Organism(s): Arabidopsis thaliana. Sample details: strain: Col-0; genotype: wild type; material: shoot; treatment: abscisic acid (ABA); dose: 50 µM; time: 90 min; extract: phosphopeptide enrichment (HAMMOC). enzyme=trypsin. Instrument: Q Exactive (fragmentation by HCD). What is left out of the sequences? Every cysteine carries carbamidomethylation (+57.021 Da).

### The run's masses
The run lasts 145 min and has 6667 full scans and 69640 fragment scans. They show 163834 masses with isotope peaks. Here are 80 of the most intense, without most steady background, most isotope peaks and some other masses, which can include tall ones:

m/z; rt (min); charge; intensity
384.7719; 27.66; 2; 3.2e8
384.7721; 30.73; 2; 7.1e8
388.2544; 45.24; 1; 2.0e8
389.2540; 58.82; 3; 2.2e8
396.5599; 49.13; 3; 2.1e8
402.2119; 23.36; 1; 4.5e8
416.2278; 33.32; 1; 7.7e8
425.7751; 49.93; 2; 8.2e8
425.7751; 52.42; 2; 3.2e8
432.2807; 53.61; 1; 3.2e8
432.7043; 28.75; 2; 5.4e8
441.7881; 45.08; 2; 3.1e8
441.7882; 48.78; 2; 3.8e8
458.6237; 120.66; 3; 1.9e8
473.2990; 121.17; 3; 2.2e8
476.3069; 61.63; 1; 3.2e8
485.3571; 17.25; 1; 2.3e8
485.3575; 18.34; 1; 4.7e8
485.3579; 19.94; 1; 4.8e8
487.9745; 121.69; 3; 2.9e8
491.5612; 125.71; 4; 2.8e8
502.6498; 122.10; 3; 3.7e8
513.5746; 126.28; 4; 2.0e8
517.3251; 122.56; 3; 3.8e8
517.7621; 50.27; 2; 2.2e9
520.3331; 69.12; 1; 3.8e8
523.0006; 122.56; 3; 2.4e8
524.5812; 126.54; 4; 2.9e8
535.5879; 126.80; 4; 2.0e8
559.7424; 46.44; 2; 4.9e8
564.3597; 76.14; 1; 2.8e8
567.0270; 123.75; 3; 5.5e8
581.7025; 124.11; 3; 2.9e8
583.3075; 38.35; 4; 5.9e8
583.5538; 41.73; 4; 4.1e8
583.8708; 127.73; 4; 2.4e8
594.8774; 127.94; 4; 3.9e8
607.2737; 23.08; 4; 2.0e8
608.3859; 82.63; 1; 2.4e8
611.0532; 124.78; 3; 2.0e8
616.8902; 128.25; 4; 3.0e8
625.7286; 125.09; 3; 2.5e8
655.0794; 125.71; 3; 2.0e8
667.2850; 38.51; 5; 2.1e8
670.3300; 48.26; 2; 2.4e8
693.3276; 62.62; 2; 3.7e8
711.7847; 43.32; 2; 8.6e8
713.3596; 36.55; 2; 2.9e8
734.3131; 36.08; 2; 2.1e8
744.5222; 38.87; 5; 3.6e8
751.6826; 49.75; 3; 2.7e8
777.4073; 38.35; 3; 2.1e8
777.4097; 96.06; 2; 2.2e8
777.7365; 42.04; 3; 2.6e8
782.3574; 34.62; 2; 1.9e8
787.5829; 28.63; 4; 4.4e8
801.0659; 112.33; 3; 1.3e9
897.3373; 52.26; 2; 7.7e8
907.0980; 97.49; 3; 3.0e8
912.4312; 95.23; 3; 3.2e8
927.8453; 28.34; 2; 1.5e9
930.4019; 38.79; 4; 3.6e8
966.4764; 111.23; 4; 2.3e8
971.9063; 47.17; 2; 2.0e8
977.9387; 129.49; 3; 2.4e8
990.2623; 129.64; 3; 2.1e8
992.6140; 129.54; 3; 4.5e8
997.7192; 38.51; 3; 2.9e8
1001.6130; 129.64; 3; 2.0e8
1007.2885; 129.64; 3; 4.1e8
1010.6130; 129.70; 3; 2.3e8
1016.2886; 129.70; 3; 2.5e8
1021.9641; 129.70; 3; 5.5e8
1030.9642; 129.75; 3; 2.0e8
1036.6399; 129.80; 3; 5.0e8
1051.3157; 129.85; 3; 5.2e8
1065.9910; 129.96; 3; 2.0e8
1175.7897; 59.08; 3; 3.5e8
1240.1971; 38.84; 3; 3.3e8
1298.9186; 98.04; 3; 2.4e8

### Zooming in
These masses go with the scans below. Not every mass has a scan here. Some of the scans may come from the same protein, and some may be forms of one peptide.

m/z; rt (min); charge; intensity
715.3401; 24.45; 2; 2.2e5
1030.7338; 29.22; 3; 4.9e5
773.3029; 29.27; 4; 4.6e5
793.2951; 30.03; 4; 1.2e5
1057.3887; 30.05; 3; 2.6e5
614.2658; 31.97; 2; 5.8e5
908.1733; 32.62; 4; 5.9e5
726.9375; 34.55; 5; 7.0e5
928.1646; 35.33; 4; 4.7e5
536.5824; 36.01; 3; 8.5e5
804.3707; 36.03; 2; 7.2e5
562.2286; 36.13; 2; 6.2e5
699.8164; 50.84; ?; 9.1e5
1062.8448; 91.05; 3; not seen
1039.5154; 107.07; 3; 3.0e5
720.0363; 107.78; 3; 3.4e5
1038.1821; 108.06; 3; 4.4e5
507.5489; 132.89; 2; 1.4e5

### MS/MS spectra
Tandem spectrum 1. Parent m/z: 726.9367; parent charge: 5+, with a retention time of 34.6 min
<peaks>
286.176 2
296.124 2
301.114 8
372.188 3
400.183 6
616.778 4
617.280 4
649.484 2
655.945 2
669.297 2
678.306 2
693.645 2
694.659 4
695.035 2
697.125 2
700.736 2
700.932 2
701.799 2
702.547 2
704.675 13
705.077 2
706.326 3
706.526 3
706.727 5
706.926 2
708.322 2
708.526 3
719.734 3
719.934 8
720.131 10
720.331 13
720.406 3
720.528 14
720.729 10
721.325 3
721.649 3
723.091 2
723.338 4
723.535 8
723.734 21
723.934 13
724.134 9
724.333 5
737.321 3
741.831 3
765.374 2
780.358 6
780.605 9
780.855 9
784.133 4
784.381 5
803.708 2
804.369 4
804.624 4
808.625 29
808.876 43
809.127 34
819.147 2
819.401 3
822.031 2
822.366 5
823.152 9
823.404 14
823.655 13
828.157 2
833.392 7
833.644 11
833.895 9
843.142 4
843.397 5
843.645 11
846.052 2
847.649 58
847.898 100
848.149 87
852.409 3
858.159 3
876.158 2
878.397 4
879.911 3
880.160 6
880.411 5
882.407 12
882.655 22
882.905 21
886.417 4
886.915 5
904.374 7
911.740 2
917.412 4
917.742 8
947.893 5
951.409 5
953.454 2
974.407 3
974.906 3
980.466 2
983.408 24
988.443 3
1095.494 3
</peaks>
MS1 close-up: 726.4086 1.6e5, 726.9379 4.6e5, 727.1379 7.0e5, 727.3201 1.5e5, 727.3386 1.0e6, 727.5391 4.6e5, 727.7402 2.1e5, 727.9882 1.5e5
Peptide matches:
* NEGVIRPN[+0.9840]GGT[+79.9663]AGNTPSRPINSQHDQSTNQTSSK [0.40]
* NEGVIRPNGGT[+79.9663]AGN[+0.9840]TPSRPINSQHDQSTNQTSSK [0.15]
* NEGVIRPNGGTAGNT[+79.9663]PSRPINSQHDQSTNQTSSK as its M+1 isotope [0.15]
* NEGVIRPNGGT[+79.9663]AGNTPSRPIN[+0.9840]SQHDQSTNQTSSK [0.10]
Annotation, taking the likeliest candidate:
mz,ion
765.374,y7
852.409,y8
980.466,y9
1095.494,y10
616.778,y11 2+
724.333,y13 2+
886.417,y16 2+
704.675,y19 3+
917.412,y26 3+
301.114,b3
400.183,b4
372.188,a4
723.338,precursor-H2O 5+
723.535,precursor-NH3 5+
617.280,y11 2+ 13C
723.734,precursor-NH3 5+ 13C
723.934,precursor-NH3 5+ 13C2
724.134,precursor-NH3 5+ 13C3
886.915,y16 2+ 13C
917.742,y26 3+ 13C

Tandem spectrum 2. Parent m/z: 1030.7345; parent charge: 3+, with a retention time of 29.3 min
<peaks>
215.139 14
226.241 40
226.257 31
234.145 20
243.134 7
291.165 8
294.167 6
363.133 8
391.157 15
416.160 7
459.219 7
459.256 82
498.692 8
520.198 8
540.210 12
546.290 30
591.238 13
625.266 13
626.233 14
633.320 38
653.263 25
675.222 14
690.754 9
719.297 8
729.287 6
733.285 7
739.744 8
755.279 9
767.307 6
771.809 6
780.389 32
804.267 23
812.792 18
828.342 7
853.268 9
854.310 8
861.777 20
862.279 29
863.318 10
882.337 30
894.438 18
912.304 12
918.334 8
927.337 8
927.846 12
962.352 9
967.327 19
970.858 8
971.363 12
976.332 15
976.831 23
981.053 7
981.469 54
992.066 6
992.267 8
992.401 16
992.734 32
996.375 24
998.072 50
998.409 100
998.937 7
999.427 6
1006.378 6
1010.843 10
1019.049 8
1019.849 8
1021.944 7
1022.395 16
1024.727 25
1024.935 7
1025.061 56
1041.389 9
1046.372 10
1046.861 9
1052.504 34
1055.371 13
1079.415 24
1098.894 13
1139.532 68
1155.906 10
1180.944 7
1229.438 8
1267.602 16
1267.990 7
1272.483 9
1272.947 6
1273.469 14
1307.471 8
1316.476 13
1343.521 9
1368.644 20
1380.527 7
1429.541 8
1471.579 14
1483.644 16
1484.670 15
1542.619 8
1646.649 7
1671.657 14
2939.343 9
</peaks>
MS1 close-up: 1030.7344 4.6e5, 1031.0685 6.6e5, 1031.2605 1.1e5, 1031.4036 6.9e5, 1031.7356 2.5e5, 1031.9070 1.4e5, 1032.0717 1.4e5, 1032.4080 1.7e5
Peptide matches:
* HRDEDNDNT[+79.9663]GDEEDTQSASNFSSPQSK [0.99]
Annotation:
mz,ion
234.145,y2
459.256,y4
546.290,y5
633.320,y6
780.389,y7
894.438,y8
981.469,y9
1052.504,y10
1139.532,y11
1267.602,y12
1368.644,y13
294.167,b2
653.263,b5
767.307,b6
882.337,b7
996.375,b8
498.692,b8 2+
675.222,b11 2+
739.744,b12 2+
804.267,b13 2+
861.777,b14 2+
912.304,b15 2+
976.332,b16 2+
1019.849,b17 2+
1055.371,b18 2+
1098.894,b19 2+
1155.906,b20 2+
1229.438,b21 2+
1272.947,b22 2+
1316.476,b23 2+
1267.990,y23-H2O 2+
1079.415,b9-H3PO4
540.210,b9-H3PO4 2+
626.233,b11-H3PO4 2+
690.754,b12-H3PO4 2+
755.279,b13-H3PO4 2+
812.792,b14-H3PO4 2+
853.268,b14-NH3 2+
863.318,b15-H3PO4 2+
927.337,b16-H3PO4 2+
967.327,b16-H2O 2+
970.858,b17-H3PO4 2+
1010.843,b17-H2O 2+
1006.378,b18-H3PO4 2+
1046.372,b18-H2O 2+
1046.861,b18-NH3 2+
1307.471,b23-H2O 2+
625.266,a5
998.072,precursor-H3PO4 3+
1024.727,precursor-H2O 3+
1025.061,precursor-NH3 3+
862.279,b14 2+ 13C
927.846,b16-H3PO4 2+ 13C
971.363,b17-H3PO4 2+ 13C
976.831,b16 2+ 13C
998.409,precursor-H3PO4 3+ 13C
Looks chimeric with: SPCAPSEGGEDGGAAQAEGGSGN, 2+, precursor 1031.40. Ions: y5 391.157, b4 416.160, y6 520.198, y7 591.238, y8 719.297, b7 729.287, b14 1272.483, b15 1343.521, b16 1471.579, b17 1542.619, y19 1646.649, b18 1671.657

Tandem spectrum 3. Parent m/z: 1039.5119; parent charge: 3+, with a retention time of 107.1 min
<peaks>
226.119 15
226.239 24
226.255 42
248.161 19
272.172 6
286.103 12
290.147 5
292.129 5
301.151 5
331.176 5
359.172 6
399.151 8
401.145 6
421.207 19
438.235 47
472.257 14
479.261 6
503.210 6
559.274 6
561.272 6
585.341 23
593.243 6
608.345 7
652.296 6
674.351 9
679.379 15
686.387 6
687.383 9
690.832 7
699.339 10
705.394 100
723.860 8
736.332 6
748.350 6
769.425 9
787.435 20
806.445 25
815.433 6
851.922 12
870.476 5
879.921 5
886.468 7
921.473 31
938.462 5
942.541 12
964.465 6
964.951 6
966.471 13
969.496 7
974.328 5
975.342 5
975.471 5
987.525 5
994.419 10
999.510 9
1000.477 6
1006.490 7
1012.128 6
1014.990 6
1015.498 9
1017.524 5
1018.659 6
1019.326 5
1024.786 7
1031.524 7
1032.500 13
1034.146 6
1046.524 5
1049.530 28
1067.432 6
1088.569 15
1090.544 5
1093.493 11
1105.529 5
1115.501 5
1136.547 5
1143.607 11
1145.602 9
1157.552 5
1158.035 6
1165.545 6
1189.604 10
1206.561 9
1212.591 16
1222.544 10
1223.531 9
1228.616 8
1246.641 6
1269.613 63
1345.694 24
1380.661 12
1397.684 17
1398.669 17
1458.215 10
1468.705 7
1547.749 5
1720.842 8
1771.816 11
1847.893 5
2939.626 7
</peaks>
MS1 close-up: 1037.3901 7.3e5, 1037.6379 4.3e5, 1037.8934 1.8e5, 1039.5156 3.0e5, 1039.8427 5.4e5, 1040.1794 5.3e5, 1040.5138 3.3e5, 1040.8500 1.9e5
Peptide matches:
* TTPGGFLITEATGVSDTAQGYQDTPGIW[+3.9949]TK [0.90]
Annotation:
mz,ion
248.161,y2
438.235,y3
608.345,y5
705.394,y6
806.445,y7
921.473,y8
1049.530,y9
1212.591,y10
1269.613,y11
1397.684,y12
699.339,y12 2+
1468.705,y13
1771.816,y16
964.465,y18 2+
1014.990,y19 2+
1165.545,y22 2+
1380.661,y26 2+
561.272,b6
674.351,b7
787.435,b8
1017.524,b10
1088.569,b11
1189.604,b12
1246.641,b13
1345.694,b14
1547.749,b16
1847.893,b19
421.207,y3-NH3
687.383,y6-H2O
1031.524,y9-H2O
1032.500,y9-NH3
690.832,y12-NH3 2+
769.425,b8-H2O
870.476,b9-H2O
999.510,b10-H2O
1228.616,b13-H2O
292.129,internal-YQ
301.151,internal-TAQ
359.172,internal-PGGF
472.257,internal-PGGFL
585.341,internal-PGGFLI
1015.498,y19 2+ 13C

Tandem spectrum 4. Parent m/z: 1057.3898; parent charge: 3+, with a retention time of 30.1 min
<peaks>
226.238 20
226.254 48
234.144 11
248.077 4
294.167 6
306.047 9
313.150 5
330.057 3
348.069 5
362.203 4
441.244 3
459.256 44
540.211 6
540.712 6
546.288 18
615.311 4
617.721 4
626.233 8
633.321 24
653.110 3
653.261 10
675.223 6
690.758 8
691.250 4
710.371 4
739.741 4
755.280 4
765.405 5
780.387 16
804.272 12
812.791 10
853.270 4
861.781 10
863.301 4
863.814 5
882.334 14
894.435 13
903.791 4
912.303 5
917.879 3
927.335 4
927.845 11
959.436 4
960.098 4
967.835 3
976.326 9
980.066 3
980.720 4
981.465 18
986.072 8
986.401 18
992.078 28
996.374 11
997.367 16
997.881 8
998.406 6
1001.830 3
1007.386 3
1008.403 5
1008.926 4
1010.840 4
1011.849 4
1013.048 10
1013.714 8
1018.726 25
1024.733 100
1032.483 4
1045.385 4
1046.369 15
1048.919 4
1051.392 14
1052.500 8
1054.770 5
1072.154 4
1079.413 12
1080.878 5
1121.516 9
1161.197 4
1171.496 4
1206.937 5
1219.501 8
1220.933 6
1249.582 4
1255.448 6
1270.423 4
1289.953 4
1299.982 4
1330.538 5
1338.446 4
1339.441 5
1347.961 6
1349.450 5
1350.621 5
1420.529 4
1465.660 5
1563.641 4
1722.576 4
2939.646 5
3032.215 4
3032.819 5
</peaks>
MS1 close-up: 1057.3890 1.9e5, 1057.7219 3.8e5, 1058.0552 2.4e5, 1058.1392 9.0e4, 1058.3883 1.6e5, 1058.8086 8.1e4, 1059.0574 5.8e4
Relative to scan 2, the neutral mass is about 79.97 Da heavier. Shared peaks include that scan's y2, y4, y5, y6, y7, y8, y9 and y10. Shifted by that mass: that scan's y11 to 1219.501.
Peptide matches:
* HRDEDNDNT[+79.9663]GDEEDTQS[+79.9663]ASNFSSPQSK [0.99]
Annotation:
mz,ion
234.144,y2
362.203,y3
459.256,y4
546.288,y5
633.321,y6
780.387,y7
894.435,y8
981.465,y9
1052.500,y10
1219.501,y11
1563.641,y14
294.167,b2
653.261,b5
882.334,b7
996.374,b8
1349.450,b11
675.223,b11 2+
739.741,b12 2+
804.272,b13 2+
1722.576,b14
861.781,b14 2+
912.303,b15 2+
976.326,b16 2+
441.244,y4-H2O
615.311,y6-H2O
1121.516,y11-H3PO4
1249.582,y12-H3PO4
1330.538,y12-NH3
1350.621,y13-H3PO4
1465.660,y14-H3PO4
1079.413,b9-H3PO4
540.211,b9-H3PO4 2+
626.233,b11-H3PO4 2+
690.758,b12-H3PO4 2+
755.280,b13-H3PO4 2+
812.791,b14-H3PO4 2+
853.270,b14-NH3 2+
863.301,b15-H3PO4 2+
903.791,b15-NH3 2+
927.335,b16-H3PO4 2+
1010.840,b17-H3PO4 2+
1046.369,b18-H3PO4 2+
1347.961,b23-NH3 2+
1024.733,precursor-H3PO4 3+
1051.392,precursor-H2O 3+
313.150,internal-SPQ
540.712,b9-H3PO4 2+ 13C

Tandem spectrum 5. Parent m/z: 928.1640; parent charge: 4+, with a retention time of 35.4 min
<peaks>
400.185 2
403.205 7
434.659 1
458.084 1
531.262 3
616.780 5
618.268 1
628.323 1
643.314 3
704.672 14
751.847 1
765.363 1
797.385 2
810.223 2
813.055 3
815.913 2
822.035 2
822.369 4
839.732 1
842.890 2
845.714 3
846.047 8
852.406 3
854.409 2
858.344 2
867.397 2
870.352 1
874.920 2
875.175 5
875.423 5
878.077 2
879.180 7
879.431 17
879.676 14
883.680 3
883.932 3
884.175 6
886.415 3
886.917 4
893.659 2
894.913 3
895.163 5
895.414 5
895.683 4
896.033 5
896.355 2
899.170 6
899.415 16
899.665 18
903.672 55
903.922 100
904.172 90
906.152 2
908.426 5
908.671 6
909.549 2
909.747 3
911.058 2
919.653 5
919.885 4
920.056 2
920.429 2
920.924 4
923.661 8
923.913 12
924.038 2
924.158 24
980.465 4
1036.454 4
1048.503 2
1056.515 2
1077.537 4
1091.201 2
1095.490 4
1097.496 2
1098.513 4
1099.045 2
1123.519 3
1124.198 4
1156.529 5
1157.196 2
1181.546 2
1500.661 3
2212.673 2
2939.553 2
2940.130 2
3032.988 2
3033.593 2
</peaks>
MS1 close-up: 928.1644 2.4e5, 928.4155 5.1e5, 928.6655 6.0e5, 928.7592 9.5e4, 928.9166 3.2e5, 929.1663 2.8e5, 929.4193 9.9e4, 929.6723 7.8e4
Peptide matches:
* NEGVIRPNGGT[+79.9663]AGNT[+79.9663]PSRPINSQHDQSTNQTSSK [0.80]
Annotation:
mz,ion
852.406,y8
980.465,y9
1095.490,y10
616.780,y11 2+
886.415,y16 2+
643.314,y17 3+
1056.515,y19 2+
704.672,y19 3+
822.035,y22 3+
845.714,y23 3+
867.397,y32 4+
400.185,b4
1077.537,b11-H3PO4
1500.661,b15-H3PO4
920.924,b18-H3PO4 2+
903.672,precursor-H3PO4 4+
923.661,precursor-H2O 4+
923.913,precursor-NH3 4+
822.369,y22 3+ 13C
846.047,y23 3+ 13C
886.917,y16 2+ 13C
903.922,precursor-H3PO4 4+ 13C
904.172,precursor-H3PO4 4+ 13C2
924.158,precursor-NH3 4+ 13C

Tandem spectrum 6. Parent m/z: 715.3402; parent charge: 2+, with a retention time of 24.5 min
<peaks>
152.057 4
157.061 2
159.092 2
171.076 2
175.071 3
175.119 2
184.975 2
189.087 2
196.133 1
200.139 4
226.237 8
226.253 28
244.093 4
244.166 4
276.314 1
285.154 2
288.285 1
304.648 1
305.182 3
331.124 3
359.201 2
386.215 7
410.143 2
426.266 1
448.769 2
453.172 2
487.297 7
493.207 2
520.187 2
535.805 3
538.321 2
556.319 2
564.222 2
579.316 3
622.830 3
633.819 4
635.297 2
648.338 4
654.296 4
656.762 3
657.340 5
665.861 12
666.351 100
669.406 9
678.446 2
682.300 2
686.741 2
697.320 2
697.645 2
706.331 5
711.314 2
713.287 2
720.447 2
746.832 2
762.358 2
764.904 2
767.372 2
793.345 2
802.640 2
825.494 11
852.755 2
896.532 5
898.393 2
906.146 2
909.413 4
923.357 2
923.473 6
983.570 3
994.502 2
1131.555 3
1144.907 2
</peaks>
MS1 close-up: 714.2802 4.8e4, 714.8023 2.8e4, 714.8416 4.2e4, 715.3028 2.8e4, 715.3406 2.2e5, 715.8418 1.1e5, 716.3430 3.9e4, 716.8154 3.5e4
Peptide matches:
* SSSSSAGVLS[+79.9663]PSRK [0.98]
Annotation:
mz,ion
487.297,y4
654.296,y5
767.372,y6
923.473,y8
994.502,y9
175.071,b2
564.222,b7
556.319,y5-H3PO4
669.406,y6-H3PO4
825.494,y8-H3PO4
896.532,y9-H3PO4
448.769,y9-H3PO4 2+
983.570,y10-H3PO4
535.805,y11-H3PO4 2+
579.316,y12-H3PO4 2+
622.830,y13-H3PO4 2+
157.061,b2-H2O
244.093,b3-H2O
331.124,b4-H2O
666.351,precursor-H3PO4 2+
706.331,precursor-H2O 2+

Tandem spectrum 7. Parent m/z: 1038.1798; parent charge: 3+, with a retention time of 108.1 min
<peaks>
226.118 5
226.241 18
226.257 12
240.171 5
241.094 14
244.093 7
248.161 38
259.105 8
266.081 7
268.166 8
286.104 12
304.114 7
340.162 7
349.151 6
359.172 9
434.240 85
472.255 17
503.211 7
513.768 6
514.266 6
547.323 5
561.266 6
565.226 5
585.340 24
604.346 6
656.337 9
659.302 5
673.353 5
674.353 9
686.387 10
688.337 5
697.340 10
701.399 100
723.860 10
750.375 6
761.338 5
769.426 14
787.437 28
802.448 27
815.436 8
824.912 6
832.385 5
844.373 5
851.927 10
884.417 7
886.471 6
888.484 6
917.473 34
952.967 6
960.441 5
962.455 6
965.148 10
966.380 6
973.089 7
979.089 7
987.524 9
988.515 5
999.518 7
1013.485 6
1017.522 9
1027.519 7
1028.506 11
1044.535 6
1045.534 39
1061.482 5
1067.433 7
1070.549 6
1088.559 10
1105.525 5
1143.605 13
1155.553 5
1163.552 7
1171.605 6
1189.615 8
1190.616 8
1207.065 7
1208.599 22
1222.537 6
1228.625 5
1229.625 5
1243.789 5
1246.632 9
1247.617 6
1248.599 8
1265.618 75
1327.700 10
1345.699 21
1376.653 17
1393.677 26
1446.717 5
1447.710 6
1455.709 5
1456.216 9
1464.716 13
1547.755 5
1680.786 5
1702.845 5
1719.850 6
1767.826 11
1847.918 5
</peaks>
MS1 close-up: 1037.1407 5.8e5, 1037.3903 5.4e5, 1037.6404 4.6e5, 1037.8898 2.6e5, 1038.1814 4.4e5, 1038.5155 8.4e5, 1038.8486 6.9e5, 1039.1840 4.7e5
Relative to scan 3, this peptide measures about 4.00 Da lighter. The peaks in common include that scan's b10, b11, b12, b13, b14, b16, b19 and y2. Moved by the same mass: scan 3's y3 to 434.240, y5 to 604.346, y6 to 701.399, y7 to 802.448, y8 to 917.473.
Peptide matches:
* TTPGGFLITEATGVSDTAQGYQDTPGIWTK [0.99]
Annotation:
mz,ion
248.161,y2
434.240,y3
547.323,y4
604.346,y5
701.399,y6
802.448,y7
917.473,y8
1045.534,y9
1208.599,y10
1265.618,y11
1393.677,y12
697.340,y12 2+
1464.716,y13
1680.786,y15
1767.826,y16
884.417,y16 2+
962.455,y18 2+
1163.552,y22 2+
1455.709,y28 2+
561.266,b6
674.353,b7
787.437,b8
888.484,b9
1017.522,b10
1088.559,b11
1189.615,b12
1246.632,b13
1345.699,b14
1547.755,b16
1719.850,b18
1847.918,b19
1027.519,y9-H2O
1028.506,y9-NH3
514.266,y9-H2O 2+
1247.617,y11-H2O
1248.599,y11-NH3
1376.653,y12-NH3
688.337,y12-H2O 2+
1446.717,y13-H2O
723.860,y13-H2O 2+
832.385,y15-NH3 2+
656.337,b7-H2O
769.426,b8-H2O
999.518,b10-H2O
1070.549,b11-H2O
1171.605,b12-H2O
1228.625,b13-H2O
1327.700,b14-H2O
244.093,internal-QD
268.166,internal-PGI
286.104,internal-SDT-H2O
304.114,internal-SDT
349.151,internal-QGY
359.172,internal-PGGF
472.255,internal-PGGFL
585.340,internal-PGGFLI
1190.616,b12 13C
1229.625,b13-H2O 13C
1447.710,y13-H2O 13C
1456.216,y28 2+ 13C

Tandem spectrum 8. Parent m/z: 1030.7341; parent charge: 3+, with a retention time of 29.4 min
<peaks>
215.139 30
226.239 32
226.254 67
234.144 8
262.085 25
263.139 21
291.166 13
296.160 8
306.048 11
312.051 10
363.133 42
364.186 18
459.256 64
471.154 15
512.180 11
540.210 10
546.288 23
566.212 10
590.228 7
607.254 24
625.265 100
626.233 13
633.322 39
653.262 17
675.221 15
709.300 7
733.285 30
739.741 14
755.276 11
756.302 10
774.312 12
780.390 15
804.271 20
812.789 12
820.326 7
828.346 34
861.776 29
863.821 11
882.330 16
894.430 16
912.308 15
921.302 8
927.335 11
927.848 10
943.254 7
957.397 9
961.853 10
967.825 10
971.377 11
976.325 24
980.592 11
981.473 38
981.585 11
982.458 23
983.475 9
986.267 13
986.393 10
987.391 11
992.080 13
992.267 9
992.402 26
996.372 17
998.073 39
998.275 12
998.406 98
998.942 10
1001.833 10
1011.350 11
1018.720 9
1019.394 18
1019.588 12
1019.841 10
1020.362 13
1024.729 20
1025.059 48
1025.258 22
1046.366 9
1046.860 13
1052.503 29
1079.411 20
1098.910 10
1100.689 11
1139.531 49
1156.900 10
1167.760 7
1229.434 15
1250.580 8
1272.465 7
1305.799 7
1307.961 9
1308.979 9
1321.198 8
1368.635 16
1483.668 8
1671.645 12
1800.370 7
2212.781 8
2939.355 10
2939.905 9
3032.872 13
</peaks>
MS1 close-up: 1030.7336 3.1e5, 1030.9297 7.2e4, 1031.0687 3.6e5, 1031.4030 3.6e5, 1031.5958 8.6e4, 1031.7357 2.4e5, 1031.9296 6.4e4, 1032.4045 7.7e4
The same precursor as scan 2 and at about the same time. The peaks in common include that scan's y5, y6, y7, y8, y9, y10, y11 and y13.
Peptide matches:
* HRDEDNDNT[+79.9663]GDEEDTQSASNFSSPQSK [0.99]
Annotation:
mz,ion
234.144,y2
459.256,y4
546.288,y5
633.322,y6
780.390,y7
894.430,y8
981.473,y9
1052.503,y10
1139.531,y11
1368.635,y13
1483.668,y14
957.397,y18 2+
653.262,b5
882.330,b7
996.372,b8
675.221,b11 2+
739.741,b12 2+
804.271,b13 2+
861.776,b14 2+
912.308,b15 2+
976.325,b16 2+
1019.841,b17 2+
1229.434,b21 2+
1079.411,b9-H3PO4
540.210,b9-H3PO4 2+
626.233,b11-H3PO4 2+
755.276,b13-H3PO4 2+
812.789,b14-H3PO4 2+
927.335,b16-H3PO4 2+
967.825,b16-NH3 2+
1046.366,b18-H2O 2+
1046.860,b18-NH3 2+
1307.961,b23-NH3 2+
625.265,a5
998.073,precursor-H3PO4 3+
1024.729,precursor-H2O 3+
1025.059,precursor-NH3 3+
998.406,precursor-H3PO4 3+ 13C

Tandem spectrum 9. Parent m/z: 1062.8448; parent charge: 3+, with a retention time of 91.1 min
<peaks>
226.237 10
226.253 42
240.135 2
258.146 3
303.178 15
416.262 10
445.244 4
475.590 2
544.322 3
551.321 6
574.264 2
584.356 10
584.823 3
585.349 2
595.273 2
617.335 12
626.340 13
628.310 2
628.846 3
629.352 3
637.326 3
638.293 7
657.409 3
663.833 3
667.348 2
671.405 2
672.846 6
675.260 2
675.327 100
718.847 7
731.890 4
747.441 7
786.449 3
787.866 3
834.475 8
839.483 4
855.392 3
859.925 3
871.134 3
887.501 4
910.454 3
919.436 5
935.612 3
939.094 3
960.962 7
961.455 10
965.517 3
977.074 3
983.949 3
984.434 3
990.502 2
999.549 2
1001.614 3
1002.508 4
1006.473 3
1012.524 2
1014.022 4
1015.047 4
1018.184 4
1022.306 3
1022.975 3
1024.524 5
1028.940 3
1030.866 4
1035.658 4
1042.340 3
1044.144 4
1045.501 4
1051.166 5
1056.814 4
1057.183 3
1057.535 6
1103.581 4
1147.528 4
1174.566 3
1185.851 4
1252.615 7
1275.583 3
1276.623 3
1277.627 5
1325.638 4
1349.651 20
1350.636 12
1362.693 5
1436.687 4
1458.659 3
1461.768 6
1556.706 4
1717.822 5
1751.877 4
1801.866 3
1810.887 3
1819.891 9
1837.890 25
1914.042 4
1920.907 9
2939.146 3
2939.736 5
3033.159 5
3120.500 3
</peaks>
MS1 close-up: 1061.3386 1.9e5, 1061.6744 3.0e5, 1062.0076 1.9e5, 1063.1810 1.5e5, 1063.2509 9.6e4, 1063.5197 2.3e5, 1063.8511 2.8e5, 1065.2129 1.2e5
Peptide matches:
* [-17.0265]-QLKPTPVSPDGSTAVDSSSPPS[+79.9663]TTELQIQR [0.65]
* [-17.0265]-QLKPTPVSPDGSTAVDSSSPPST[+79.9663]TELQIQR [0.35]
The doubt is over which residue is modified.
Annotation, taking the likeliest candidate:
mz,ion
303.178,y2
416.262,y3
544.322,y4
657.409,y5
786.449,y6
887.501,y7
1252.615,y10
1349.651,y11
675.327,y11 2+
1436.687,y12
718.847,y12 2+
551.321,b5
747.441,b7
834.475,b8
1103.581,b11
1362.693,b14
1461.768,b15
1837.890,b19
919.436,b19 2+
626.340,y11-H3PO4 2+
637.326,b13-H2O 2+
672.846,b14-H2O 2+
1819.891,b19-H2O
910.454,b19-H2O 2+
1057.183,precursor-NH3 3+

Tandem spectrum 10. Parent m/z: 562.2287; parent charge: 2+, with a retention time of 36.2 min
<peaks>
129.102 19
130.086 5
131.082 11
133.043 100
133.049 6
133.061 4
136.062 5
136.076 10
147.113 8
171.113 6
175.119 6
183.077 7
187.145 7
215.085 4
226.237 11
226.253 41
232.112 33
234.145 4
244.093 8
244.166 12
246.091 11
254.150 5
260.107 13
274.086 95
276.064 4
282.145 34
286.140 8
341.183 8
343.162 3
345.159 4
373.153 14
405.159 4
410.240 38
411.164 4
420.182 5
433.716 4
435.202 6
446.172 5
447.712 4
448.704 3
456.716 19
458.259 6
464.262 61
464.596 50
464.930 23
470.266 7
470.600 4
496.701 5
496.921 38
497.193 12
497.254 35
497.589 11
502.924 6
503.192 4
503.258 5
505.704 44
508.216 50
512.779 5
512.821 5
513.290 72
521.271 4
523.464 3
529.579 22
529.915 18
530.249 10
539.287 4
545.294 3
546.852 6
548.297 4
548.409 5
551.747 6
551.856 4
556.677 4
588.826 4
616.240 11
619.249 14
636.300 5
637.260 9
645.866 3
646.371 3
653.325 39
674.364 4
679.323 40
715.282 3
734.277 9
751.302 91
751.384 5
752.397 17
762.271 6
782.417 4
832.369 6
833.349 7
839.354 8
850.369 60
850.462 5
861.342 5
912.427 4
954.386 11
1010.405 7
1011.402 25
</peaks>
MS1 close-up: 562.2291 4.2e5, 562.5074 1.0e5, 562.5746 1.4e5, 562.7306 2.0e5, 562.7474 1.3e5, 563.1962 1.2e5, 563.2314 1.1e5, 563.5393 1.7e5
Peptide matches:
* [+42.0106]-ACVNEPS[+79.9663]PK [0.99]
Annotation:
mz,ion
147.113,y1
244.166,y2
411.164,y3
508.216,y4
637.260,y5
751.302,y6
850.369,y7
1010.405,y8
505.704,y8 2+
274.086,b2
373.153,b3
616.240,b5
129.102,y1-H2O
130.086,y1-NH3
410.240,y4-H3PO4
539.287,y5-H3PO4
619.249,y5-H2O
653.325,y6-H3PO4
734.277,y6-NH3
752.397,y7-H3PO4
833.349,y7-NH3
912.427,y8-H3PO4
456.716,y8-H3PO4 2+
496.701,y8-H2O 2+
497.193,y8-NH3 2+
246.091,a2
345.159,a3
343.162,internal-VNE
503.192,internal-CVNE
133.043,Imm-C(cam)

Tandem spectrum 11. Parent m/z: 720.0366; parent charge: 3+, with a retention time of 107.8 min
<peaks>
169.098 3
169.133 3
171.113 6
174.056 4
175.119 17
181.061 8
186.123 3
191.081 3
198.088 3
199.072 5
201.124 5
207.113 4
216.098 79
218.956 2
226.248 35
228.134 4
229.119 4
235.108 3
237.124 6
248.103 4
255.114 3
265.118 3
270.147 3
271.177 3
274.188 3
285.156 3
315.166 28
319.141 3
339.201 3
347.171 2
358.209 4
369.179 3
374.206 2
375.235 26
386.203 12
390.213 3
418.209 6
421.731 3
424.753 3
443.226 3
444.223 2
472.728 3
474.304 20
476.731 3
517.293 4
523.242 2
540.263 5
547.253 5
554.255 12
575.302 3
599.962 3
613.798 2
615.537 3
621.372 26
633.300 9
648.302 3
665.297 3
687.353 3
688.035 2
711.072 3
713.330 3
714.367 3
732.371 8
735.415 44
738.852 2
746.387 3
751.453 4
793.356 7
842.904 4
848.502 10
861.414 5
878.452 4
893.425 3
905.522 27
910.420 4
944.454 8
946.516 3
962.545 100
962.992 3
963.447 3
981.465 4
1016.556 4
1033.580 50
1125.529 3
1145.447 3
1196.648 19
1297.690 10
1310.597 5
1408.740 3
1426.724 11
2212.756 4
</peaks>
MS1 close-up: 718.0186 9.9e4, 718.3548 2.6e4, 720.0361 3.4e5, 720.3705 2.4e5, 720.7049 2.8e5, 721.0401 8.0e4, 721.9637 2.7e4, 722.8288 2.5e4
Peptide matches:
* SQVAGW[+3.9949]VETYAGGLNFVTVR [0.90]
Annotation:
mz,ion
175.119,y1
274.188,y2
375.235,y3
474.304,y4
621.372,y5
735.415,y6
848.502,y7
424.753,y7 2+
905.522,y8
962.545,y9
1033.580,y10
517.293,y10 2+
1196.648,y11
1297.690,y12
1426.724,y13
216.098,b2
315.166,b3
386.203,b4
443.226,b5
633.300,b6
732.371,b7
861.414,b8
1125.529,b10
1310.597,b13
358.209,y3-NH3
1016.556,y10-NH3
962.992,y18-H2O 2+
198.088,b2-H2O
199.072,b2-NH3
369.179,b4-NH3
944.454,b9-H2O
714.367,precursor-NH3 3+
171.113,internal-VA
201.124,internal-VT
207.113,internal-YA-CO
228.134,internal-QV
229.119,internal-VE
235.108,internal-YA
237.124,internal-TY-CO
248.103,internal-GW[+3.9949]
265.118,internal-TY
285.156,internal-GLN
319.141,internal-AGW[+3.9949]
347.171,internal-GW[+3.9949]V
418.209,internal-VAGW[+3.9949]

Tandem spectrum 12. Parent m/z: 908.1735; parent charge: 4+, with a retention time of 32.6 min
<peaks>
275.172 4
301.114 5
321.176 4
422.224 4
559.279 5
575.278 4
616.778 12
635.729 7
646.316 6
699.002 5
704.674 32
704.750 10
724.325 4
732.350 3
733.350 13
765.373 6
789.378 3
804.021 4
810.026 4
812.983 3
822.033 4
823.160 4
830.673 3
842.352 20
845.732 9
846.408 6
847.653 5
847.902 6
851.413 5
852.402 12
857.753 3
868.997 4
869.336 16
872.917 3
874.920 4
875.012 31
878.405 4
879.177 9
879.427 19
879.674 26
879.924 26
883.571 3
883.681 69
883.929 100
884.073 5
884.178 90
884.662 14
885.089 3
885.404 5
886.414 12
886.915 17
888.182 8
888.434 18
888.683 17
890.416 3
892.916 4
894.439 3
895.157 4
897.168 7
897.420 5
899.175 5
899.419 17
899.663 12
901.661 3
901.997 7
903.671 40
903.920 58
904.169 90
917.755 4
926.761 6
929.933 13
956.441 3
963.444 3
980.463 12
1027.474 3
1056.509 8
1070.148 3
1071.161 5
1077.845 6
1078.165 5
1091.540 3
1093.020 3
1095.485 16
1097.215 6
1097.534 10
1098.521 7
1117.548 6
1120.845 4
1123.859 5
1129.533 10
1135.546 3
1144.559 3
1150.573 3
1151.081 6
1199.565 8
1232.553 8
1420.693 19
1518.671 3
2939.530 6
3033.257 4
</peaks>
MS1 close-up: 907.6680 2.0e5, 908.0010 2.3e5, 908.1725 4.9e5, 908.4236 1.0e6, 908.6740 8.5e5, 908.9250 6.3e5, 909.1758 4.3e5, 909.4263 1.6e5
Peptide matches:
* NEGVIRPNGGT[+79.9663]AGNTPSRPINSQHDQSTNQTSSK [0.50]
* NEGVIRPNGGTAGNT[+79.9663]PSRPINSQHDQSTNQTSSK [0.40]
The doubt is over which residue is modified.
Annotation, taking the likeliest candidate:
mz,ion
321.176,y3
422.224,y4
765.373,y7
852.402,y8
980.463,y9
1095.485,y10
1232.553,y11
616.778,y11 2+
724.325,y13 2+
886.414,y16 2+
1056.509,y19 2+
704.674,y19 3+
1129.533,y32 3+
301.114,b3
1518.671,b15
929.933,b18 2+
1135.546,b22 2+
1199.565,b23 2+
845.732,b24 3+
884.073,b25 3+
926.761,b26 3+
1027.474,b29 3+
1070.148,b30 3+
646.316,y6-H2O
963.444,y9-NH3
1098.521,y20-NH3 2+
1420.693,b15-H3PO4
1150.573,b23-H3PO4 2+
883.681,precursor-H3PO4 4+
903.671,precursor-H2O 4+
903.920,precursor-NH3 4+
883.929,precursor-H3PO4 4+ 13C
884.178,precursor-H3PO4 4+ 13C2
886.915,y16 2+ 13C
904.169,precursor-NH3 4+ 13C
1151.081,b23-H3PO4 2+ 13C

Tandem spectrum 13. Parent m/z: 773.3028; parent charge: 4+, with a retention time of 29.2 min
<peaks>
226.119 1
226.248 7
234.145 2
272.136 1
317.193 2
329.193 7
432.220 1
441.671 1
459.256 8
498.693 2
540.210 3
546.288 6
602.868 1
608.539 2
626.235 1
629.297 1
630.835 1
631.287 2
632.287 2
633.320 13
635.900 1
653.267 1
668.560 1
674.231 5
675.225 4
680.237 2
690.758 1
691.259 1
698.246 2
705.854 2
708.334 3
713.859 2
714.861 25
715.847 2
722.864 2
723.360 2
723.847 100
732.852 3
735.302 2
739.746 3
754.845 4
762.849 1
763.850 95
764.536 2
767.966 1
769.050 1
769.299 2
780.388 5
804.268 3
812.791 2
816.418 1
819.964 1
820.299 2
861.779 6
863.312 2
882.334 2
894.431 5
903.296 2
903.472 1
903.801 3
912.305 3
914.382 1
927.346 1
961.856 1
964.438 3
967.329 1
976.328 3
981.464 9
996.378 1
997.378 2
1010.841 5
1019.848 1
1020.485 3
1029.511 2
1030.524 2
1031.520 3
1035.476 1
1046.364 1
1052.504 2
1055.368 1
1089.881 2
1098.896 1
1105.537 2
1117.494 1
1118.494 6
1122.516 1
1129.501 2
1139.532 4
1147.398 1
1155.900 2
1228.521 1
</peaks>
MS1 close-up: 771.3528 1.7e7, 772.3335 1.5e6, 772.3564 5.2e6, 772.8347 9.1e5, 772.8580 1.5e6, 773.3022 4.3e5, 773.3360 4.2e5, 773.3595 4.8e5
The same neutral mass as scan 2, at another charge and at about the same time. Shared peaks include that scan's y4, y5, y6, y7, y8, y9, y10 and y11.
Peptide matches:
* HRDEDNDNT[+79.9663]GDEEDTQSASNFSSPQSK [0.99]
Annotation:
mz,ion
234.145,y2
459.256,y4
546.288,y5
633.320,y6
780.388,y7
894.431,y8
981.464,y9
1052.504,y10
1139.532,y11
653.267,b5
882.334,b7
441.671,b7 2+
996.378,b8
498.693,b8 2+
675.225,b11 2+
739.746,b12 2+
804.268,b13 2+
861.779,b14 2+
912.305,b15 2+
608.539,b15 3+
976.328,b16 2+
1019.848,b17 2+
680.237,b17 3+
1055.368,b18 2+
1155.900,b20 2+
819.964,b21 3+
964.438,y9-NH3
1035.476,y10-NH3
1122.516,y11-NH3
540.210,b9-H3PO4 2+
626.235,b11-H3PO4 2+
690.758,b12-H3PO4 2+
812.791,b14-H3PO4 2+
863.312,b15-H3PO4 2+
903.296,b15-H2O 2+
927.346,b16-H3PO4 2+
967.329,b16-H2O 2+
1010.841,b17-H2O 2+
1046.364,b18-H2O 2+
1089.881,b19-H2O 2+
1147.398,b20-NH3 2+
769.050,precursor-NH3 4+
691.259,b12-H3PO4 2+ 13C
769.299,precursor-NH3 4+ 13C
820.299,b21 3+ 13C
903.801,b15-H2O 2+ 13C
997.378,b8 13C

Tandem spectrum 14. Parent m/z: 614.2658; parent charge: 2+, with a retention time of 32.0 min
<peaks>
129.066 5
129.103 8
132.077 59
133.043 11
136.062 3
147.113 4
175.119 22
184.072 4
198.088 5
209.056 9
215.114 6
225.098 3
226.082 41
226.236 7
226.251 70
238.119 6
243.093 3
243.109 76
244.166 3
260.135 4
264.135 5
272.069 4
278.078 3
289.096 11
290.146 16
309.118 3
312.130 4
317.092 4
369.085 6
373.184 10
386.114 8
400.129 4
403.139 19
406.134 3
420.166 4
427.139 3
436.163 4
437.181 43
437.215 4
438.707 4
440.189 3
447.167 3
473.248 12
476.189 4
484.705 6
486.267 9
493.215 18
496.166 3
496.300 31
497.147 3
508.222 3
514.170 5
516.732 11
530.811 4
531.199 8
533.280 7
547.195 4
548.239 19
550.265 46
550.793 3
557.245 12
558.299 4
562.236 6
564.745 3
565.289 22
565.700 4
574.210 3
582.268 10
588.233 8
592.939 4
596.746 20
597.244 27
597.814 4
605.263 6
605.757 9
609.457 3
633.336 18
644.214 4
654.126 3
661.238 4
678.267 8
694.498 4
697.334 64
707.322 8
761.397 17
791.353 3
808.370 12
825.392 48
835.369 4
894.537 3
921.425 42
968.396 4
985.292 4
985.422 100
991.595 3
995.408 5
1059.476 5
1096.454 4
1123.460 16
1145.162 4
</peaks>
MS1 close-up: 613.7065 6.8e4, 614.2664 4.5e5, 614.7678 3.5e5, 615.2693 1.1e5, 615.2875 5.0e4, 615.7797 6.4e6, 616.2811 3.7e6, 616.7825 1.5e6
Peptide matches:
* NQCQFIM[+15.9949]DR [0.99]
Annotation:
mz,ion
175.119,y1
290.146,y2
437.181,y3
550.265,y4
697.334,y5
825.392,y6
985.422,y7
493.215,y7 2+
557.245,y8 2+
243.109,b2
403.139,b3
531.199,b4
678.267,b5
791.353,b6
373.184,y3-CH4SO
486.267,y4-CH4SO
633.336,y5-CH4SO
761.397,y6-CH4SO
808.370,y6-NH3
921.425,y7-CH4SO
968.396,y7-NH3
484.705,y7-NH3 2+
1096.454,y8-NH3
548.239,y8-H2O 2+
225.098,b2-H2O
226.082,b2-NH3
386.114,b3-NH3
514.170,b4-NH3
661.238,b5-NH3
215.114,a2
582.268,precursor-CH4SO 2+
605.263,precursor-H2O 2+
605.757,precursor-NH3 2+
289.096,internal-QC
436.163,internal-CQF
133.043,Imm-C(cam)

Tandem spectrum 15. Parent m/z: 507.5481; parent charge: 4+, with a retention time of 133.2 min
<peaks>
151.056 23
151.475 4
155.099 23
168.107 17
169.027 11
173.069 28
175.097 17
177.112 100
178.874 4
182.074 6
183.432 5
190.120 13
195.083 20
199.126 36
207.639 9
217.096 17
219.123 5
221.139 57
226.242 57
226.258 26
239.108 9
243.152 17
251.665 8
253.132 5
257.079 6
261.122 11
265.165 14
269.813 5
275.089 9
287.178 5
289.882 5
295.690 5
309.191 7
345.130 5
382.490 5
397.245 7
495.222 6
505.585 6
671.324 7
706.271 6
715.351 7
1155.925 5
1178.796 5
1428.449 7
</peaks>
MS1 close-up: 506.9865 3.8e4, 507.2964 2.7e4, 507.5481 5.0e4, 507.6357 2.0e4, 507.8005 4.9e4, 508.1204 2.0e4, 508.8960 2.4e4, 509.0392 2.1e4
Peptide matches: no confident match

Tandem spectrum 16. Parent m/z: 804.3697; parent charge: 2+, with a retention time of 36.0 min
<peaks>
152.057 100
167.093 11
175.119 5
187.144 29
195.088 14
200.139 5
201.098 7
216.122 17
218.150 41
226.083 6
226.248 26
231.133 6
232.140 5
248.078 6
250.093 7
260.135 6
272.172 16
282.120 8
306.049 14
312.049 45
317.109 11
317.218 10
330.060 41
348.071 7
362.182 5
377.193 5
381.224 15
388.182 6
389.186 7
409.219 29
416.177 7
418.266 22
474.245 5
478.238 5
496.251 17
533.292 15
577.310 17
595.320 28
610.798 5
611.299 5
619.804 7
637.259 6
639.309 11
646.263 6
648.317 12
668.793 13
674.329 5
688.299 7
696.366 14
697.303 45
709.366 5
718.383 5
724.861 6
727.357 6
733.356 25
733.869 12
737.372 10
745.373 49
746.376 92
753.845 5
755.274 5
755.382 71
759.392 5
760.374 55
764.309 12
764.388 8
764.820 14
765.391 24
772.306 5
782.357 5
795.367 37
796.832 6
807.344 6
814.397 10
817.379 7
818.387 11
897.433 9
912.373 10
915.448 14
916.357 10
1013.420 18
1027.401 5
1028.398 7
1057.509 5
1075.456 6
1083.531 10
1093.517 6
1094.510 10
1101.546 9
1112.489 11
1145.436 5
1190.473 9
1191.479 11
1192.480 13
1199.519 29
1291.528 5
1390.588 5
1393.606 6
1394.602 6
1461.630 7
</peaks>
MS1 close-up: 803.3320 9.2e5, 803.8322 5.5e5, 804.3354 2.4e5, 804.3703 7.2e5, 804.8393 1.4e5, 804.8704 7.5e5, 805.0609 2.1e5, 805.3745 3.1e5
Peptide matches:
* TIGHSVTS[+79.9663]PDDTVAK [0.99]
Annotation:
mz,ion
218.150,y2
317.218,y3
418.266,y4
533.292,y5
648.317,y6
745.373,y7
912.373,y8
1013.420,y9
1112.489,y10
1199.519,y11
668.793,y12 2+
1393.606,y13
697.303,y13 2+
753.845,y14 2+
409.219,b4
496.251,b5
595.320,b6
696.366,b7
1075.456,b10
1190.473,b11
1291.528,b12
646.263,b12 2+
1390.588,b13
1461.630,b14
200.139,y2-H2O
727.357,y7-H2O
814.397,y8-H3PO4
915.448,y9-H3PO4
1101.546,y11-H3PO4
619.804,y12-H3PO4 2+
688.299,y13-H2O 2+
478.238,b5-H2O
577.310,b6-H2O
765.391,b8-H3PO4
637.259,b12-H2O 2+
187.144,a2
381.224,a4
755.382,precursor-H3PO4 2+
795.367,precursor-H2O 2+
167.093,internal-GH-CO
195.088,internal-GH
282.120,internal-GHS
1191.479,b11 13C
1192.480,b11 13C2
1394.602,y13 13C

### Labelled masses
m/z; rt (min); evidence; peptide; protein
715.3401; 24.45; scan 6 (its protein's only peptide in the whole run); SSSSSAGVLS[+79.9663]PSRK; SPY (rests on one peptide)
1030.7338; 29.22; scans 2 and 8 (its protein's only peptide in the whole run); HRDEDNDNT[+79.9663]GDEEDTQSASNFSSPQSK; Myb/SANT-like DNA-binding domain protein (Q0WRG4) (rests on one peptide)
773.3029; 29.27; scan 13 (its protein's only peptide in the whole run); HRDEDNDNT[+79.9663]GDEEDTQSASNFSSPQSK; Myb/SANT-like DNA-binding domain protein (Q0WRG4) (rests on one peptide)
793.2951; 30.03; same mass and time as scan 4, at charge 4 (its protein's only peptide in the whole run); HRDEDNDNT[+79.9663]GDEEDTQS[+79.9663]ASNFSSPQSK; Myb/SANT-like DNA-binding domain protein (Q0WRG4) (rests on one peptide)
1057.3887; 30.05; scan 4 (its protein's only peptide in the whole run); HRDEDNDNT[+79.9663]GDEEDTQS[+79.9663]ASNFSSPQSK; Myb/SANT-like DNA-binding domain protein (Q0WRG4) (rests on one peptide)
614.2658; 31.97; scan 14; NQCQFIM[+15.9949]DR; PER32 (or a close relative)
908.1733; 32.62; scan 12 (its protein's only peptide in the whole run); NEGVIRPNGGT[+79.9663]AGNTPSRPINSQHDQSTNQTSSK (site uncertain); hypothetical protein (A0A7G2EKP2) (rests on one peptide)
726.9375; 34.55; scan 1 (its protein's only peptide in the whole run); NEGVIRPN[+0.9840]GGT[+79.9663]AGNTPSRPINSQHDQSTNQTSSK (only a guess); hypothetical protein (A0A7G2EKP2), if the peptide is right (rests on one peptide)
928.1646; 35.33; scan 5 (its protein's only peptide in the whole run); NEGVIRPNGGT[+79.9663]AGNT[+79.9663]PSRPINSQHDQSTNQTSSK (uncertain); hypothetical protein (A0A7G2EKP2), if the peptide is right (rests on one peptide)
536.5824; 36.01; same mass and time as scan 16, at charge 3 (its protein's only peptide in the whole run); TIGHSVTS[+79.9663]PDDTVAK; PMM (rests on one peptide)
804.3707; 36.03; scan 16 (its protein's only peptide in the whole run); TIGHSVTS[+79.9663]PDDTVAK; PMM (rests on one peptide)
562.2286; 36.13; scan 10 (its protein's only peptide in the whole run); [+42.0106]-ACVNEPS[+79.9663]PK; DUT (rests on one peptide)
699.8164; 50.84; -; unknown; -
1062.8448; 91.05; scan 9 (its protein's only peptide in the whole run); [-17.0265]-QLKPTPVSPDGSTAVDSSSPPS[+79.9663]TTELQIQR (site uncertain); F21F14.40 (rests on one peptide)
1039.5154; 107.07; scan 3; TTPGGFLITEATGVSDTAQGYQDTPGIW[+3.9949]TK; OPR1
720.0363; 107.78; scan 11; SQVAGW[+3.9949]VETYAGGLNFVTVR; SCPL35
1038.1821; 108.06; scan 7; TTPGGFLITEATGVSDTAQGYQDTPGIWTK; OPR1
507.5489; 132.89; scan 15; unknown; -